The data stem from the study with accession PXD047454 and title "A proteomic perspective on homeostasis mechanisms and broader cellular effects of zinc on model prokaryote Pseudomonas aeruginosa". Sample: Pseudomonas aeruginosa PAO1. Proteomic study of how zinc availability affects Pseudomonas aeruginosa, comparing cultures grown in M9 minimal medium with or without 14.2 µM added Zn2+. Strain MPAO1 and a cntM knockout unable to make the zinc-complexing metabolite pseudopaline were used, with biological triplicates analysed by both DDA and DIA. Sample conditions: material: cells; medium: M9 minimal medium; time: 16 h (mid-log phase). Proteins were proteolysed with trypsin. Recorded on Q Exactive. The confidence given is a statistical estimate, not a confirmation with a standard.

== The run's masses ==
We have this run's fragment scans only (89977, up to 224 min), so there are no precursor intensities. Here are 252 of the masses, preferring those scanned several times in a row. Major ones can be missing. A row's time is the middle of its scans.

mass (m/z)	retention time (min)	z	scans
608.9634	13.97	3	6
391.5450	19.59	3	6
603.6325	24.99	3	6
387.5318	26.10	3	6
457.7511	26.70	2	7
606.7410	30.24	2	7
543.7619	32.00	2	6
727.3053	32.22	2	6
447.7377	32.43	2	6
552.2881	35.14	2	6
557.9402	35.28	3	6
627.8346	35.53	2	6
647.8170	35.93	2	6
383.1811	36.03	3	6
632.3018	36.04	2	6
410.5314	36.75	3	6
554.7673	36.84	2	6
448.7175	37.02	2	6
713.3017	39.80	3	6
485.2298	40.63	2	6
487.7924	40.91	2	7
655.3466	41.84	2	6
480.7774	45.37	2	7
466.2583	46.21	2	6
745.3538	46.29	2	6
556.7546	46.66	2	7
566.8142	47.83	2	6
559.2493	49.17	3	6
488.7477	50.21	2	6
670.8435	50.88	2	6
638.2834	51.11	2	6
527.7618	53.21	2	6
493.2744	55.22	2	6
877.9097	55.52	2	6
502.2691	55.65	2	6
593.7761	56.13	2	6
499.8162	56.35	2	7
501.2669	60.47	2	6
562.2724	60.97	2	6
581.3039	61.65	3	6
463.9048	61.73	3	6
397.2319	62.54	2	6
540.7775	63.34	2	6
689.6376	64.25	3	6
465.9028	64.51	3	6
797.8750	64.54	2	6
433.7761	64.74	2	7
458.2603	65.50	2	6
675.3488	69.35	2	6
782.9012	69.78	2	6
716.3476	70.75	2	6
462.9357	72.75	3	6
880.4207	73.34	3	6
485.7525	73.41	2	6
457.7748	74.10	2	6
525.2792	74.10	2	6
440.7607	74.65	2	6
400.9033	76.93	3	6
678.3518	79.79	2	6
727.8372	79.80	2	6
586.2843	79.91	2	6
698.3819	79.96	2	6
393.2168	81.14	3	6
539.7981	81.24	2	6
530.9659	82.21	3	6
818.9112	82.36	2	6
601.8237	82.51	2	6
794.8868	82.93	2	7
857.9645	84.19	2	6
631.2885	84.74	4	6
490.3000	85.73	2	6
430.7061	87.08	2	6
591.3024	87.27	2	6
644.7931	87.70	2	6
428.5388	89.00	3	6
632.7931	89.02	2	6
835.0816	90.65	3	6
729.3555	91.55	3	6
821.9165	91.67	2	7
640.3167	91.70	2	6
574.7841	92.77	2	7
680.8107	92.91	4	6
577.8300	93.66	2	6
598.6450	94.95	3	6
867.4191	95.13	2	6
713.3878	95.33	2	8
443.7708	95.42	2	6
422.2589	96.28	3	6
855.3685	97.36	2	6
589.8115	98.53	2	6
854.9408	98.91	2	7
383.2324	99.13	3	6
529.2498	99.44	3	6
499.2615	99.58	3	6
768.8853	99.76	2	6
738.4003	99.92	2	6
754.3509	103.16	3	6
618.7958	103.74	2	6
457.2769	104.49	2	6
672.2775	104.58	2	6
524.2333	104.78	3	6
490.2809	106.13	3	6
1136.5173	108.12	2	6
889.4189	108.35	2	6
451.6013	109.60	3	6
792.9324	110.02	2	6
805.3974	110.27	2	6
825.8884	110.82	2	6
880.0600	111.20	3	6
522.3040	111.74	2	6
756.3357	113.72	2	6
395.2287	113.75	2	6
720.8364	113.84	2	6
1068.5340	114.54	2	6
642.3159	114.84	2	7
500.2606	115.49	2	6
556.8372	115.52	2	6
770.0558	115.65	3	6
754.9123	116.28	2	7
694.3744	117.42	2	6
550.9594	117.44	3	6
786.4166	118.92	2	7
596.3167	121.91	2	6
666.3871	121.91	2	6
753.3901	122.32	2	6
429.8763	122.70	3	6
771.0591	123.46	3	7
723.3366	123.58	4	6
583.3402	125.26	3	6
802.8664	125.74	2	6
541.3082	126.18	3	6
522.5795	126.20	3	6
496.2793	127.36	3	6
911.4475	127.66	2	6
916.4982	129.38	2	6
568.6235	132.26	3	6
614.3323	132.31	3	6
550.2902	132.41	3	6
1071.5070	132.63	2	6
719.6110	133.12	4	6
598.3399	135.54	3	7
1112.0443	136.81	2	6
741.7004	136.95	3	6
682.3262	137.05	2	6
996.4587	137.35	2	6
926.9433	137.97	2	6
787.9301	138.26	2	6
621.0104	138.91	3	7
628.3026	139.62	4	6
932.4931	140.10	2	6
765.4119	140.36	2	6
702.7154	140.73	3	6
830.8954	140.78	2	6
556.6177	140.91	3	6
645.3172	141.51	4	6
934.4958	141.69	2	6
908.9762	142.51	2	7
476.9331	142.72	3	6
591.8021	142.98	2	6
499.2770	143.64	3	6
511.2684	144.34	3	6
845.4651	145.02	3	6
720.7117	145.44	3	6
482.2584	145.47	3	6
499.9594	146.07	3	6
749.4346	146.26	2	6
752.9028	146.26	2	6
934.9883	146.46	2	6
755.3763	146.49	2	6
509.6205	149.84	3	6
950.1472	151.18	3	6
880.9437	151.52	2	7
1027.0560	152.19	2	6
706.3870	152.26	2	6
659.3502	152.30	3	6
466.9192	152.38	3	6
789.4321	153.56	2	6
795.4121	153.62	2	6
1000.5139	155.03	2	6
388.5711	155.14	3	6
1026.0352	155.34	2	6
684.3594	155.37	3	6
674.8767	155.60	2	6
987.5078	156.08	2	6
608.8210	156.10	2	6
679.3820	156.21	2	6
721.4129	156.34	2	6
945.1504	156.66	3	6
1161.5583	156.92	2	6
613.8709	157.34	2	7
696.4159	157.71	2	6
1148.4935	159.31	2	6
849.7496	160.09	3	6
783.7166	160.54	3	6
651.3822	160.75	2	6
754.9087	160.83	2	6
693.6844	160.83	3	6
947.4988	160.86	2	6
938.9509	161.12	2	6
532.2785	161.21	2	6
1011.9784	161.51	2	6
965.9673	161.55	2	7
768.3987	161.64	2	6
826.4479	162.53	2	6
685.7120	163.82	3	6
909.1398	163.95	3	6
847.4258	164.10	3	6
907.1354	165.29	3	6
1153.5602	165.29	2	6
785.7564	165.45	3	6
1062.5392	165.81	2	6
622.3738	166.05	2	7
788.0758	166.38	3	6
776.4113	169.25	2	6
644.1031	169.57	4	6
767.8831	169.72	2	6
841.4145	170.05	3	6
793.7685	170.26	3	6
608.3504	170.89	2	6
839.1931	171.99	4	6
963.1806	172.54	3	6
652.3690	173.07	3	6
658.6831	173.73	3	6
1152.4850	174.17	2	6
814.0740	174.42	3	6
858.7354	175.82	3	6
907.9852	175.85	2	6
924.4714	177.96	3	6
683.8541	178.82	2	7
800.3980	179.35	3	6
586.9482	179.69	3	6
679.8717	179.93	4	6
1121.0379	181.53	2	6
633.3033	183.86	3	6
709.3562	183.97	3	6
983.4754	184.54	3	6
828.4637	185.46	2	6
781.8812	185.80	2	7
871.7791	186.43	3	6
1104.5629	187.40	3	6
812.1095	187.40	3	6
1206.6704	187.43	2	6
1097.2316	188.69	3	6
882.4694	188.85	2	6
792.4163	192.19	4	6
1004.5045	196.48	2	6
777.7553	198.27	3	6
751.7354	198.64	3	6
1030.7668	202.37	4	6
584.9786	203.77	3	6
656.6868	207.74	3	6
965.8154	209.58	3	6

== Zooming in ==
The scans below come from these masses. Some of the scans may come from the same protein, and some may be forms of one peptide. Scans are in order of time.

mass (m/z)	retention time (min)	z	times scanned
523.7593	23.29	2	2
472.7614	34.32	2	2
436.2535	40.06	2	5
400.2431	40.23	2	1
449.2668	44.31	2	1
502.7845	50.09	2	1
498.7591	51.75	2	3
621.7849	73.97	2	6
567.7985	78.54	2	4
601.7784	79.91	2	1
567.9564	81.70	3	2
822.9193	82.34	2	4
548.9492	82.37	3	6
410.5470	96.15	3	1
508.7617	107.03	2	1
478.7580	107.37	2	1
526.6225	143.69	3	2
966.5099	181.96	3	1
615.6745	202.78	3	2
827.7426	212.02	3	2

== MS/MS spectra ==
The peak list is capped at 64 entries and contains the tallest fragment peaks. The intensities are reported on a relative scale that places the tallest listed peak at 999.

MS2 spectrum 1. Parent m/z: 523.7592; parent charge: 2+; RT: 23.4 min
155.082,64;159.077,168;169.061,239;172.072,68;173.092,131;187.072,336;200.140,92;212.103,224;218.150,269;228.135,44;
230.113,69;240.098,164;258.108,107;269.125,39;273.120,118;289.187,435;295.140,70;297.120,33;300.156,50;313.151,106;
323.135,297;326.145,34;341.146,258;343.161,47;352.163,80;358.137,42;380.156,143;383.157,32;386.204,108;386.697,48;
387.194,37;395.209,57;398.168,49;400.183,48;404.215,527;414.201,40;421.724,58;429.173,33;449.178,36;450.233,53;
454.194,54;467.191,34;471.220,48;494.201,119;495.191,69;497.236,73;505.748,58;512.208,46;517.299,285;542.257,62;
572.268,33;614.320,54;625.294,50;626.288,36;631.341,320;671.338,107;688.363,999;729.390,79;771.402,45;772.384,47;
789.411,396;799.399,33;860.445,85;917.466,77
Candidates: {"EGATGNIDAAK": "confident"}
Protein: Large ribosomal subunit protein uL18 (rplR, Q9HWF1)
Peak annotations:
m/z 155.082: internal AT-H2O
m/z 159.077: a2
m/z 169.061: b2-H2O
m/z 172.072: internal GN
m/z 173.092: internal AT
m/z 187.072: b2
m/z 200.140: y2-H2O
m/z 218.150: y2
m/z 228.135: internal NI
m/z 230.113: a3
m/z 240.098: b3-H2O
m/z 258.108: b3
m/z 273.120: internal TGN
m/z 289.187: y3
m/z 300.156: internal IDA
m/z 341.146: b4-H2O
m/z 343.161: internal NID
m/z 386.204: y4-H2O
m/z 386.697: y8-NH3 2+
m/z 395.209: y8 2+
m/z 398.168: b5-H2O
m/z 400.183: internal GNID
m/z 404.215: y4
m/z 414.201: internal NIDA
m/z 421.724: y9-H2O 2+
m/z 450.233: y10-H2O 2+
m/z 512.208: b6-H2O
m/z 517.299: y5
m/z 614.320: y6-NH3
m/z 625.294: b7-H2O
m/z 631.341: y6
m/z 671.338: y7-NH3
m/z 688.363: y7
m/z 771.402: y8-H2O
m/z 772.384: y8-NH3
m/z 789.411: y8
m/z 860.445: y9
m/z 917.466: y10

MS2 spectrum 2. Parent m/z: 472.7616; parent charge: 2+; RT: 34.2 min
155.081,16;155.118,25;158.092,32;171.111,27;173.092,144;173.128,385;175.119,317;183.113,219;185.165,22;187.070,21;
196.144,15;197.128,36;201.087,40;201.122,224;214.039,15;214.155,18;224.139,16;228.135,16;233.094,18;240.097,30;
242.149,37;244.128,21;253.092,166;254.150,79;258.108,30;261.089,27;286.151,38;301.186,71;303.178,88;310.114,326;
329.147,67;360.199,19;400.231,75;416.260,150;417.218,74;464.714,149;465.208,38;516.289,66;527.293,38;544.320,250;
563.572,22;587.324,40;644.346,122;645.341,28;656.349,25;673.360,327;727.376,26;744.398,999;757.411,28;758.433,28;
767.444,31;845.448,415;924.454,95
Candidates: {"VTAEQLQR": "confident"}
Protein: Phosphoserine phosphatase (PA4960, Q9HUK5)
Peak annotations:
m/z 155.081: internal TA-H2O
m/z 158.092: y1-NH3
m/z 173.092: internal TA
m/z 173.128: a2
m/z 175.119: y1
m/z 183.113: b2-H2O
m/z 201.087: internal AE
m/z 201.122: b2
m/z 214.155: internal QL-CO
m/z 240.097: internal EQ-H2O
m/z 242.149: internal QL
m/z 254.150: b3-H2O
m/z 258.108: internal EQ
m/z 286.151: y2-NH3
m/z 303.178: y2
m/z 329.147: internal AEQ
m/z 416.260: y3
m/z 527.293: y4-NH3
m/z 544.320: y4
m/z 673.360: y5
m/z 727.376: y6-NH3
m/z 744.398: y6
m/z 845.448: y7
Probable second peptide in the scan: ADLGAVQNR [z=2] - b2 187.070, y3 417.218, y4 516.289, y5 587.324, y6 644.346

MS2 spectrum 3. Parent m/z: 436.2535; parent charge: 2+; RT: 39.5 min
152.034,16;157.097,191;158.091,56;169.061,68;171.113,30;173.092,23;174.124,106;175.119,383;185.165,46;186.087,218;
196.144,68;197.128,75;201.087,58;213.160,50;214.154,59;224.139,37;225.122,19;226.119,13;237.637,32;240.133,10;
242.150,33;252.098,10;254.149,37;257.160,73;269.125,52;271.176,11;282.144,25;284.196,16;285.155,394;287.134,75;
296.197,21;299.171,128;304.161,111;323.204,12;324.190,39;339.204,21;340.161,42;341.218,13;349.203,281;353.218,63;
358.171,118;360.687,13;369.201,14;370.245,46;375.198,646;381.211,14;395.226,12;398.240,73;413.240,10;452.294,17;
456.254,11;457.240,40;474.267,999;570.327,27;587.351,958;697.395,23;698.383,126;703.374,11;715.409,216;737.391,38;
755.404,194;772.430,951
Candidates: {"VGQLVAER": "confident"}
Protein: Large ribosomal subunit protein uL18 (rplR, Q9HWF1)
Peak annotations:
m/z 157.097: b2
m/z 158.091: y1-NH3
m/z 171.113: internal VA
m/z 173.092: internal AE-CO
m/z 175.119: y1
m/z 185.165: internal LV-CO
m/z 186.087: internal GQ
m/z 201.087: internal AE
m/z 213.160: internal LV
m/z 214.154: internal QL-CO
m/z 237.637: y4 2+
m/z 242.150: internal QL
m/z 257.160: a3
m/z 284.196: internal LVA
m/z 285.155: b3
m/z 287.134: y2-NH3
m/z 299.171: internal GQL
m/z 304.161: y2
m/z 341.218: internal QLV
m/z 349.203: y6-H2O 2+
m/z 358.171: y3-NH3
m/z 370.245: a4
m/z 375.198: y3
m/z 381.211: b4-NH3
m/z 398.240: b4
m/z 413.240: internal LVAE
m/z 456.254: y4-H2O
m/z 457.240: y4-NH3
m/z 474.267: y4
m/z 570.327: y5-NH3
m/z 587.351: y5
m/z 698.383: y6-NH3
m/z 715.409: y6
m/z 755.404: y7-NH3
m/z 772.430: y7

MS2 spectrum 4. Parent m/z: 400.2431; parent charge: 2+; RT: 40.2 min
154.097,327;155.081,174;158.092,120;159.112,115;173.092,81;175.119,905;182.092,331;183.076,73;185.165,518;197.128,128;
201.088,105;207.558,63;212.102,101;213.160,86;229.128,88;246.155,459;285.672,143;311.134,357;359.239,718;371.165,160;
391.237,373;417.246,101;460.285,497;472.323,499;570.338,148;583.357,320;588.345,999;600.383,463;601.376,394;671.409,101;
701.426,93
Candidates: {"QAQLLAR": "confident"}
Protein: Porphobilinogen deaminase (hemC, Q60169)
Peak annotations:
m/z 158.092: y1-NH3
m/z 175.119: y1
m/z 182.092: b2-H2O
m/z 183.076: b2-NH3
m/z 229.128: y2-NH3
m/z 246.155: y2
m/z 311.134: b3-NH3
m/z 359.239: y3
m/z 391.237: precursor-H2O 2+
m/z 472.323: y4
m/z 583.357: y5-NH3
m/z 600.383: y5

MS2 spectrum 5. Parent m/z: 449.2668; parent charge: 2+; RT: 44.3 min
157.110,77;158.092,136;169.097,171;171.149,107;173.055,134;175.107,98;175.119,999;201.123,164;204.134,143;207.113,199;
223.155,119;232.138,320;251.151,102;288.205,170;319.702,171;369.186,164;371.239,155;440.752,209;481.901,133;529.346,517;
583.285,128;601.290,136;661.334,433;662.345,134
Candidates: {"RPDLQIR": "probable"}
Protein: Porphobilinogen deaminase (hemC, Q60169)
Peak annotations:
m/z 157.110: y1-H2O
m/z 158.092: y1-NH3
m/z 175.119: y1
m/z 288.205: y2
m/z 369.186: b3
m/z 440.752: precursor-NH3 2+
m/z 529.346: y4

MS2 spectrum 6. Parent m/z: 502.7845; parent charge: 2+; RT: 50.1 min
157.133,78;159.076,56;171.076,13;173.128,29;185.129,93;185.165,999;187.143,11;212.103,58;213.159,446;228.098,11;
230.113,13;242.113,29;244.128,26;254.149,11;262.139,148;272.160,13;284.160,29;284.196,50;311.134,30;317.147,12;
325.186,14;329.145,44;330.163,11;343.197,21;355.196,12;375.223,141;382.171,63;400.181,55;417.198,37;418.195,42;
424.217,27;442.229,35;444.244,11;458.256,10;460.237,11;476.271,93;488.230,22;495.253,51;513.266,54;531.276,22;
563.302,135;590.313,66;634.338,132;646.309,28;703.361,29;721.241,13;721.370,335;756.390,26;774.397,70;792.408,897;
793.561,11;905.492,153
Candidates: {"VLASASTLDK": "confident"}
Protein: Large ribosomal subunit protein uL18 (rplR, Q9HWF1)
Peak annotations:
m/z 157.133: internal LA-CO
m/z 159.076: internal AS
m/z 185.129: internal LA
m/z 185.165: a2
m/z 212.103: internal ASA-H2O
m/z 213.159: b2
m/z 230.113: internal ASA
m/z 244.128: y2-H2O
m/z 254.149: internal LAS-H2O
m/z 262.139: y2
m/z 272.160: internal LAS
m/z 284.196: b3
m/z 317.147: internal ASAS
m/z 330.163: internal TLD
m/z 343.197: internal LASA
m/z 375.223: y3
m/z 417.198: internal STLD
m/z 444.244: y9-H2O 2+
m/z 458.256: y4-H2O
m/z 476.271: y4
m/z 563.302: y5
m/z 634.338: y6
m/z 703.361: y7-H2O
m/z 721.370: y7
m/z 774.397: y8-H2O
m/z 792.408: y8
m/z 905.492: y9

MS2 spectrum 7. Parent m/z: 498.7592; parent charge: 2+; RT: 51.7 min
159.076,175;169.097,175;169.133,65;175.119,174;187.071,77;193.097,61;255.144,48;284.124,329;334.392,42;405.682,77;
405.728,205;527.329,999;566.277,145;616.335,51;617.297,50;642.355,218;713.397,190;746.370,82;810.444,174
Candidates: {"GEPADPAALR": "confident"}
Protein: Phosphoserine phosphatase (PA4960, Q9HUK5)
Peak annotations:
m/z 159.076: a2
m/z 169.097: internal PA
m/z 175.119: y1
m/z 187.071: b2
m/z 284.124: b3
m/z 405.728: y8 2+
m/z 527.329: y5
m/z 642.355: y6
m/z 713.397: y7
m/z 810.444: y8

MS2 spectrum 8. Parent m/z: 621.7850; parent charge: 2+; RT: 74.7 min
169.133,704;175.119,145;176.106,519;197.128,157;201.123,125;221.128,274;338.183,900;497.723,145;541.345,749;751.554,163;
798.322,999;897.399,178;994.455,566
Candidates: {"FTPVSEEDYR": "confident"}
Protein: Phosphoserine phosphatase (PA4960, Q9HUK5)
Peak annotations:
m/z 169.133: internal PV-CO
m/z 175.119: y1
m/z 197.128: internal PV
m/z 221.128: a2
m/z 338.183: y2
m/z 497.723: y8 2+
m/z 798.322: y6
m/z 897.399: y7
m/z 994.455: y8

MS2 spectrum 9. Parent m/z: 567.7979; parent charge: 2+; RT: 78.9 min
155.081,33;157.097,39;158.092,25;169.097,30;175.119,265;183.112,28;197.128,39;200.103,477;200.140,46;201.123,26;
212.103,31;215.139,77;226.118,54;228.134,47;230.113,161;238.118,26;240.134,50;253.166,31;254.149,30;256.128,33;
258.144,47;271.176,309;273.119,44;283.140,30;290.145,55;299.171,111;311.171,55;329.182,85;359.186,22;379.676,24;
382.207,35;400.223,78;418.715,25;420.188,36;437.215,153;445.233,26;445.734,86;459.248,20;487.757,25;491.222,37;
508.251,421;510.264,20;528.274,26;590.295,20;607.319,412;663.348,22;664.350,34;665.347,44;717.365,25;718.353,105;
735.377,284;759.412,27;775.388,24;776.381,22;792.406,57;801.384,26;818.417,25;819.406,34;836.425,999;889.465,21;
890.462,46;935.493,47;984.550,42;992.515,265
Candidates: {"AAGVTQVAFDR": "confident"}
Protein: Large ribosomal subunit protein uL18 (rplR, Q9HWF1)
Peak annotations:
m/z 157.097: internal GV
m/z 158.092: y1-NH3
m/z 175.119: y1
m/z 183.112: internal VT-H2O
m/z 200.103: b3
m/z 200.140: internal QV-CO
m/z 201.123: internal VT
m/z 212.103: internal TQ-H2O
m/z 228.134: internal QV
m/z 230.113: internal TQ
m/z 240.134: internal GVT-H2O
m/z 258.144: internal GVT
m/z 271.176: a4
m/z 273.119: y2-NH3
m/z 290.145: y2
m/z 299.171: b4
m/z 311.171: internal VTQ-H2O
m/z 329.182: internal VTQ
m/z 359.186: y6-H2O 2+
m/z 382.207: b5-H2O
m/z 400.223: b5
m/z 418.715: y7 2+
m/z 420.188: y3-NH3
m/z 437.215: y3
m/z 459.248: y8-H2O 2+
m/z 487.757: y9-H2O 2+
m/z 491.222: y4-NH3
m/z 508.251: y4
m/z 510.264: b6-H2O
m/z 528.274: b6
m/z 590.295: y5-NH3
m/z 607.319: y5
m/z 717.365: y6-H2O
m/z 718.353: y6-NH3
m/z 735.377: y6
m/z 818.417: y7-H2O
m/z 819.406: y7-NH3
m/z 836.425: y7
m/z 935.493: y8
m/z 992.515: y9

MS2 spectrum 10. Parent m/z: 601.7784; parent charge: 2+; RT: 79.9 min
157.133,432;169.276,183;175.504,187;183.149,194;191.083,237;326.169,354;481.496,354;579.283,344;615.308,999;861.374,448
Candidates: {"MPLDMPADQGK": "possible"}
Protein: Phosphoserine phosphatase (PA4960, Q9HUK5), if the peptide is right
Peak annotations:
m/z 326.169: internal PLD
m/z 615.308: y6
m/z 861.374: y8

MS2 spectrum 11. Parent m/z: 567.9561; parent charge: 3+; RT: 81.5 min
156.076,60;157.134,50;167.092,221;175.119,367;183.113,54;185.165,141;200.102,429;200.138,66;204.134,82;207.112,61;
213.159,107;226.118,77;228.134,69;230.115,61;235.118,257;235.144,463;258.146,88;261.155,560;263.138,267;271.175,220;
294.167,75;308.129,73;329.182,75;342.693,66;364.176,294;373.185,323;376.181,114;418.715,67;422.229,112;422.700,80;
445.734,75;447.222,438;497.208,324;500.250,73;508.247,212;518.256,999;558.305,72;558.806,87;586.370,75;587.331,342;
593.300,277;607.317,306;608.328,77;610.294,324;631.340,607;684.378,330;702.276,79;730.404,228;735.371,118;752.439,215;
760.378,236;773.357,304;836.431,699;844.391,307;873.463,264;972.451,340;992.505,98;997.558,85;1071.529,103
Candidates: {"SSQH[Carbamidomethyl]IYAQVIAADGGK": "likely", "[Carbamidomethyl]-SSQHIYAQVIAADGGK": "unlikely"}
The doubt is over which residue is modified.
Protein: Large ribosomal subunit protein uL18 (rplR, Q9HWF1), if the peptide is right
Peak annotations, taking the likeliest candidate:
m/z 204.134: y2
m/z 261.155: y3
m/z 376.181: y4
m/z 422.700: b7 2+
m/z 447.222: y5
m/z 497.208: b4
m/z 500.250: y6-H2O
m/z 518.256: y6
m/z 610.294: b5
m/z 631.340: y7
m/z 730.404: y8
m/z 773.357: b6
m/z 844.391: b7
m/z 972.451: b8
m/z 1071.529: b9

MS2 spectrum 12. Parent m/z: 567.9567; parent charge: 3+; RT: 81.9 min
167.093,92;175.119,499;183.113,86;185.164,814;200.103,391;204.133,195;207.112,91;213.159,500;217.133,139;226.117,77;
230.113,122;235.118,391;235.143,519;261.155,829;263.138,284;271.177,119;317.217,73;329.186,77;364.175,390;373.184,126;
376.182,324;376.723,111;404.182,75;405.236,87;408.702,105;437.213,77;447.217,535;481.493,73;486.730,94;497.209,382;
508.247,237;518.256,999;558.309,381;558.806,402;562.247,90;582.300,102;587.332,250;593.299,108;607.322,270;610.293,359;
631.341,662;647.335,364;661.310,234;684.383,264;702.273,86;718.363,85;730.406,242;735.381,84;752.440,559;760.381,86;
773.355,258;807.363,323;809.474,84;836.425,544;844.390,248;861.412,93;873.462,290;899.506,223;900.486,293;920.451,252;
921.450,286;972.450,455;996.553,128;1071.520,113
Candidates: {"SSQH[Carbamidomethyl]IYAQVIAADGGK": "possible", "[Carbamidomethyl]-SSQHIYAQVIAADGGK": "unlikely"}
The doubt is over which residue is modified.
Protein: Large ribosomal subunit protein uL18 (rplR, Q9HWF1), if the peptide is right
Peak annotations, taking the likeliest candidate:
m/z 204.133: y2
m/z 261.155: y3
m/z 376.182: y4
m/z 447.217: y5
m/z 486.730: b8 2+
m/z 497.209: b4
m/z 518.256: y6
m/z 582.300: a5
m/z 610.293: b5
m/z 631.341: y7
m/z 730.406: y8
m/z 773.355: b6
m/z 844.390: b7
m/z 972.450: b8
m/z 1071.520: b9

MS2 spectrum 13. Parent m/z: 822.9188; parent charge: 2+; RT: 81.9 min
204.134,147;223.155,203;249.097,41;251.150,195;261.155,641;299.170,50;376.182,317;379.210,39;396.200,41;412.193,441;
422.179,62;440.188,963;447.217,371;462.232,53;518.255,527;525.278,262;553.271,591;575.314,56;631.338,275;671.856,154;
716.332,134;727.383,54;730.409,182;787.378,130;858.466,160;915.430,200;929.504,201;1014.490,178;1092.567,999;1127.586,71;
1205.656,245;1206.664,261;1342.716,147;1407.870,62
Candidates: {"SSQHIYAQVIAADGGK": "confident"}
Protein: Large ribosomal subunit protein uL18 (rplR, Q9HWF1)
Peak annotations:
m/z 204.134: y2
m/z 223.155: internal HI-CO
m/z 251.150: internal HI
m/z 261.155: y3
m/z 299.170: internal AQV
m/z 376.182: y4
m/z 379.210: internal QHI
m/z 412.193: a4
m/z 422.179: b4-H2O
m/z 440.188: b4
m/z 447.217: y5
m/z 462.232: internal YAQV
m/z 518.255: y6
m/z 525.278: a5
m/z 553.271: b5
m/z 631.338: y7
m/z 671.856: y13 2+
m/z 716.332: b6
m/z 727.383: y14-NH3 2+
m/z 730.409: y8
m/z 787.378: b7
m/z 858.466: y9
m/z 915.430: b8
m/z 929.504: y10
m/z 1014.490: b9
m/z 1092.567: y11
m/z 1127.586: b10
m/z 1205.656: y12
m/z 1206.664: y12 isotope
m/z 1342.716: y13

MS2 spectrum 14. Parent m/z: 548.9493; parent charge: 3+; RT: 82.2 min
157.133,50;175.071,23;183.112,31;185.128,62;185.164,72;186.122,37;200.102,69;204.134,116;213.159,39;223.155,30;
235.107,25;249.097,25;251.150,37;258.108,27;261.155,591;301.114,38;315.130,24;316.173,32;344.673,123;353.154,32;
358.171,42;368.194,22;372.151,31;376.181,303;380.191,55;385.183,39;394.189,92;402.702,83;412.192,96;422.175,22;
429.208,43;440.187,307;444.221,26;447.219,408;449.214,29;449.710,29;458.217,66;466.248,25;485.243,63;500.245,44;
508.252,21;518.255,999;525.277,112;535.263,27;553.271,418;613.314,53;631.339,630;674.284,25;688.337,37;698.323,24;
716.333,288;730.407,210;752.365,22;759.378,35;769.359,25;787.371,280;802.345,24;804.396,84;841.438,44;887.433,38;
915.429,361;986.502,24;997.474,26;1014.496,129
The same neutral mass as scan 13, in a different charge state and at about the same time. The peaks in common include that scan's b9, y2, y3, y4, y5, y6, y7 and y8.
Candidates: {"SSQHIYAQVIAADGGK": "confident"}
Protein: Large ribosomal subunit protein uL18 (rplR, Q9HWF1)
Peak annotations:
m/z 157.133: internal IA-CO
m/z 175.071: b2
m/z 185.128: internal IA
m/z 185.164: internal VI-CO
m/z 186.122: y2-H2O
m/z 200.102: internal AQ
m/z 204.134: y2
m/z 213.159: internal VI
m/z 223.155: internal HI-CO
m/z 235.107: internal YA
m/z 251.150: internal HI
m/z 258.108: internal AAD
m/z 261.155: y3
m/z 301.114: internal ADGG
m/z 315.130: internal AADG
m/z 316.173: y7 2+
m/z 353.154: internal SQH
m/z 358.171: y4-H2O
m/z 376.181: y4
m/z 385.183: b7-H2O 2+
m/z 394.189: b7 2+
m/z 412.192: a4
m/z 422.175: b4-H2O
m/z 429.208: y5-H2O
m/z 440.187: b4
m/z 447.219: y5
m/z 449.214: b8-H2O 2+
m/z 449.710: b8-NH3 2+
m/z 458.217: b8 2+
m/z 500.245: y6-H2O
m/z 518.255: y6
m/z 525.277: a5
m/z 535.263: b5-H2O
m/z 553.271: b5
m/z 631.339: y7
m/z 688.337: a6
m/z 698.323: b6-H2O
m/z 716.333: b6
m/z 730.407: y8
m/z 759.378: a7
m/z 769.359: b7-H2O
m/z 787.371: b7
m/z 841.438: y9-NH3
m/z 887.433: a8
m/z 915.429: b8
m/z 986.502: a9
m/z 997.474: b9-NH3
m/z 1014.496: b9

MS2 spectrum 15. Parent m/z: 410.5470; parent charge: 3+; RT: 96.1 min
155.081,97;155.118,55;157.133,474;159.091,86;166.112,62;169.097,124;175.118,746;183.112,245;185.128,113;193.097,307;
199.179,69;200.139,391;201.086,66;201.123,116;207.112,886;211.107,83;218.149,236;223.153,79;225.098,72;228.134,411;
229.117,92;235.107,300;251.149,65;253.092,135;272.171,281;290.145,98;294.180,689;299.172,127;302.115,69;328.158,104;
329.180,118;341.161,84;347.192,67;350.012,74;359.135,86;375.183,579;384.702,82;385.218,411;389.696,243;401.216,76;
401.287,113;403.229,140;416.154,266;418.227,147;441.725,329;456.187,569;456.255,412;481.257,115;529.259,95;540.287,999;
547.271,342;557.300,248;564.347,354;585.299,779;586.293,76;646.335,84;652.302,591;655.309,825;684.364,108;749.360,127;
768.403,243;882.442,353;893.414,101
Candidates: {"YALNIDHIDR": "confident"}
Protein: Phosphoserine phosphatase (PA4960, Q9HUK5)
Peak annotations:
m/z 175.118: y1
m/z 207.112: a2
m/z 235.107: b2
m/z 290.145: y2
m/z 299.172: internal ALN
m/z 328.158: y5 2+
m/z 384.702: y6 2+
m/z 385.218: y3-H2O
m/z 403.229: y3
m/z 441.725: y7 2+
m/z 540.287: y4
m/z 557.300: b5-H2O
m/z 655.309: y5
m/z 768.403: y6
m/z 882.442: y7
Probable second peptide in the scan: RVEAEVEAEAK [z=3] - y2 218.149, y3 347.192, y4 418.227, b4 456.255, y5 547.271, b5 585.299, y6 646.335, b6 684.364

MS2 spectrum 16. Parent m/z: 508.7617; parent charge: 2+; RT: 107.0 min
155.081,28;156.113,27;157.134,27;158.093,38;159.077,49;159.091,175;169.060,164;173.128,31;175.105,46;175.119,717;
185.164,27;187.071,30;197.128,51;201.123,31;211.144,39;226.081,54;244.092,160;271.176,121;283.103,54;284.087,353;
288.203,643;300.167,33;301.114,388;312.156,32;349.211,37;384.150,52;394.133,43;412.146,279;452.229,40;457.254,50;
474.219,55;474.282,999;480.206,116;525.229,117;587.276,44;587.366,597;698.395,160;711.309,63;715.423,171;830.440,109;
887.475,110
Candidates: {"EGDQLWLR": "confident"}
Protein: Porphobilinogen deaminase (hemC, Q60169)
Peak annotations:
m/z 158.093: y1-NH3
m/z 159.077: a2
m/z 159.091: Imm-W
m/z 169.060: b2-H2O
m/z 175.119: y1
m/z 187.071: b2
m/z 244.092: internal DQ
m/z 271.176: y2-NH3
m/z 284.087: b3-H2O
m/z 288.203: y2
m/z 301.114: internal GDQ
m/z 412.146: b4-H2O
m/z 457.254: y3-NH3
m/z 474.282: y3
m/z 525.229: b5-H2O
m/z 587.366: y4
m/z 698.395: y5-NH3
m/z 711.309: b6-H2O
m/z 715.423: y5
m/z 887.475: y7

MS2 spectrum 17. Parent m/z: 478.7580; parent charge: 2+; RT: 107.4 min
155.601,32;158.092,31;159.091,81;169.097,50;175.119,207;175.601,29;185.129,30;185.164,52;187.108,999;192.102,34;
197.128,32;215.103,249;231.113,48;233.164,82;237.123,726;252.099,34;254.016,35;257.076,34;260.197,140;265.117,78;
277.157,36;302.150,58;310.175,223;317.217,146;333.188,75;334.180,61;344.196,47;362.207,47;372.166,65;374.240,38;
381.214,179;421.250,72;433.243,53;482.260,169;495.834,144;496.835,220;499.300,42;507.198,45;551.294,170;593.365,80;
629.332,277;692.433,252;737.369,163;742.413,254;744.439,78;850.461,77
Candidates: {"DVLFTAYK": "confident"}
Protein: Phosphoserine phosphatase (PA4960, Q9HUK5)
Peak annotations:
m/z 187.108: a2
m/z 215.103: b2
m/z 310.175: y2
m/z 344.196: internal LFT-H2O
m/z 362.207: internal LFT
m/z 381.214: y3
m/z 433.243: internal LFTA
m/z 482.260: y4
m/z 629.332: y5
m/z 742.413: y6
Probable second peptide in the scan: GDTNGHLWAFSAR [z=3] - y1 175.119, y3 333.188, y5 551.294, y6 737.369, y7 850.461

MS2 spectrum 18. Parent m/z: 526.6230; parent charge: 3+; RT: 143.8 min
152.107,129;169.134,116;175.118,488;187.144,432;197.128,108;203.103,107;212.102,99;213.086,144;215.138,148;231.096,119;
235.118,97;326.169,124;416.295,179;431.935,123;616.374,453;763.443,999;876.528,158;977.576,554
Candidates: {"LTEGAETLFAELKR": "confident"}
Protein: Phosphoserine phosphatase (PA4960, Q9HUK5)
Peak annotations:
m/z 175.118: y1
m/z 187.144: a2
m/z 197.128: b2-H2O
m/z 203.103: internal TE-CO
m/z 213.086: internal TE-H2O
m/z 215.138: b2
m/z 231.096: internal TE
m/z 326.169: b3-H2O
m/z 416.295: y3
m/z 616.374: y5
m/z 763.443: y6
m/z 876.528: y7
m/z 977.576: y8

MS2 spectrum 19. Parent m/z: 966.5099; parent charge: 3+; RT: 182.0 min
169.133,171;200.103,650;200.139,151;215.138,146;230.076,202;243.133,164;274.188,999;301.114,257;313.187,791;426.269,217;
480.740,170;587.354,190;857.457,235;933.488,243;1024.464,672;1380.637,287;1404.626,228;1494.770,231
Candidates: unknown

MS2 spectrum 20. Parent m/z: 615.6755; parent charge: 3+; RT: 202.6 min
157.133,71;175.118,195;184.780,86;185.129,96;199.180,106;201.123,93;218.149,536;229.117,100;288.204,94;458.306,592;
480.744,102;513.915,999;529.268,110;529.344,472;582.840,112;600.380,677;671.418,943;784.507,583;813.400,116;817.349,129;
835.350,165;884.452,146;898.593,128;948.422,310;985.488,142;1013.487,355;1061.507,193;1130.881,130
Candidates: {"LDAGEYDAIILAAAGLIR": "confident"}
Protein: Porphobilinogen deaminase (hemC, Q60169)
Peak annotations:
m/z 157.133: internal AI-CO
m/z 175.118: y1
m/z 185.129: internal AI
m/z 201.123: a2
m/z 229.117: b2
m/z 288.204: y2
m/z 458.306: y4
m/z 529.344: y5
m/z 600.380: y6
m/z 671.418: y7
m/z 784.507: y8
m/z 817.349: b8-H2O
m/z 835.350: b8
m/z 948.422: b9
m/z 1061.507: b10

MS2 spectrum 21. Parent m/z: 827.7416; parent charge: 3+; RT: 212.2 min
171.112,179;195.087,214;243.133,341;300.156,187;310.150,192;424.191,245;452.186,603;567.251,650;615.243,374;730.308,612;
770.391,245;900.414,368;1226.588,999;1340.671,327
Candidates: {"VAEDLLEQGAEAILEAVYGEAGHP": "probable"}
Protein: Porphobilinogen deaminase (hemC, Q60169)
Peak annotations:
m/z 171.112: b2
m/z 195.087: internal GH
m/z 243.133: internal LE
m/z 300.156: b3
m/z 310.150: y3
m/z 567.251: y6
m/z 730.308: y7
m/z 770.391: b7
m/z 900.414: y9
m/z 1226.588: b12

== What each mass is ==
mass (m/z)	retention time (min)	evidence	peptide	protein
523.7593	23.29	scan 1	EGATGNIDAAK	rplR
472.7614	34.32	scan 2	VTAEQLQR	Phosphoserine phosphatase (Q9HUK5)
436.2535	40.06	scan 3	VGQLVAER	rplR
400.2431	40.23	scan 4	QAQLLAR	hemC
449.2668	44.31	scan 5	RPDLQIR	hemC
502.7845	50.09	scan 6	VLASASTLDK	rplR
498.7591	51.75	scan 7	GEPADPAALR	Phosphoserine phosphatase (Q9HUK5)
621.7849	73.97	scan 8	FTPVSEEDYR	Phosphoserine phosphatase (Q9HUK5)
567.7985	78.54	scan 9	AAGVTQVAFDR	rplR
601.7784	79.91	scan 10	MPLDMPADQGK (uncertain)	Phosphoserine phosphatase (Q9HUK5), if the peptide is right
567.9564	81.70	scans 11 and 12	SSQH[Carbamidomethyl]IYAQVIAADGGK (uncertain)	rplR, if the peptide is right
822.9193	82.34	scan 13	SSQHIYAQVIAADGGK	rplR
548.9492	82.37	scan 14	SSQHIYAQVIAADGGK	rplR
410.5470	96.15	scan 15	YALNIDHIDR	Phosphoserine phosphatase (Q9HUK5)
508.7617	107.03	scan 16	EGDQLWLR	hemC
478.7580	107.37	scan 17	DVLFTAYK	Phosphoserine phosphatase (Q9HUK5)
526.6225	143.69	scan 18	LTEGAETLFAELKR	Phosphoserine phosphatase (Q9HUK5)
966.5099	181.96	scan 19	unassigned	-
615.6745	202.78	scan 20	LDAGEYDAIILAAAGLIR	hemC
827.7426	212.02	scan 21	VAEDLLEQGAEAILEAVYGEAGHP	hemC

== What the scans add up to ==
- Scans 1, 3, 6, 9, 13 and 14: 5 peptides of Large ribosomal subunit protein uL18 (rplR, Q9HWF1). These scans cover residues 32-57, 61-71, 73-80 and 83-93 of its 116 residues. Scans 11 and 12 may belong here too.
- Scans 2, 7, 8, 15, 17 and 18: 6 peptides of Phosphoserine phosphatase (PA4960, Q9HUK5). These scans cover residues 89-96, 103-112, 132-139, 147-156, 180-189 and 287-300 of its 429 residues. Scan 10 may belong here too.
- Scans 4, 5, 16, 20 and 21: 5 peptides of Porphobilinogen deaminase (hemC, Q60169). These scans cover residues 133-146, 159-176, 253-260 and 290-313 of its 313 residues.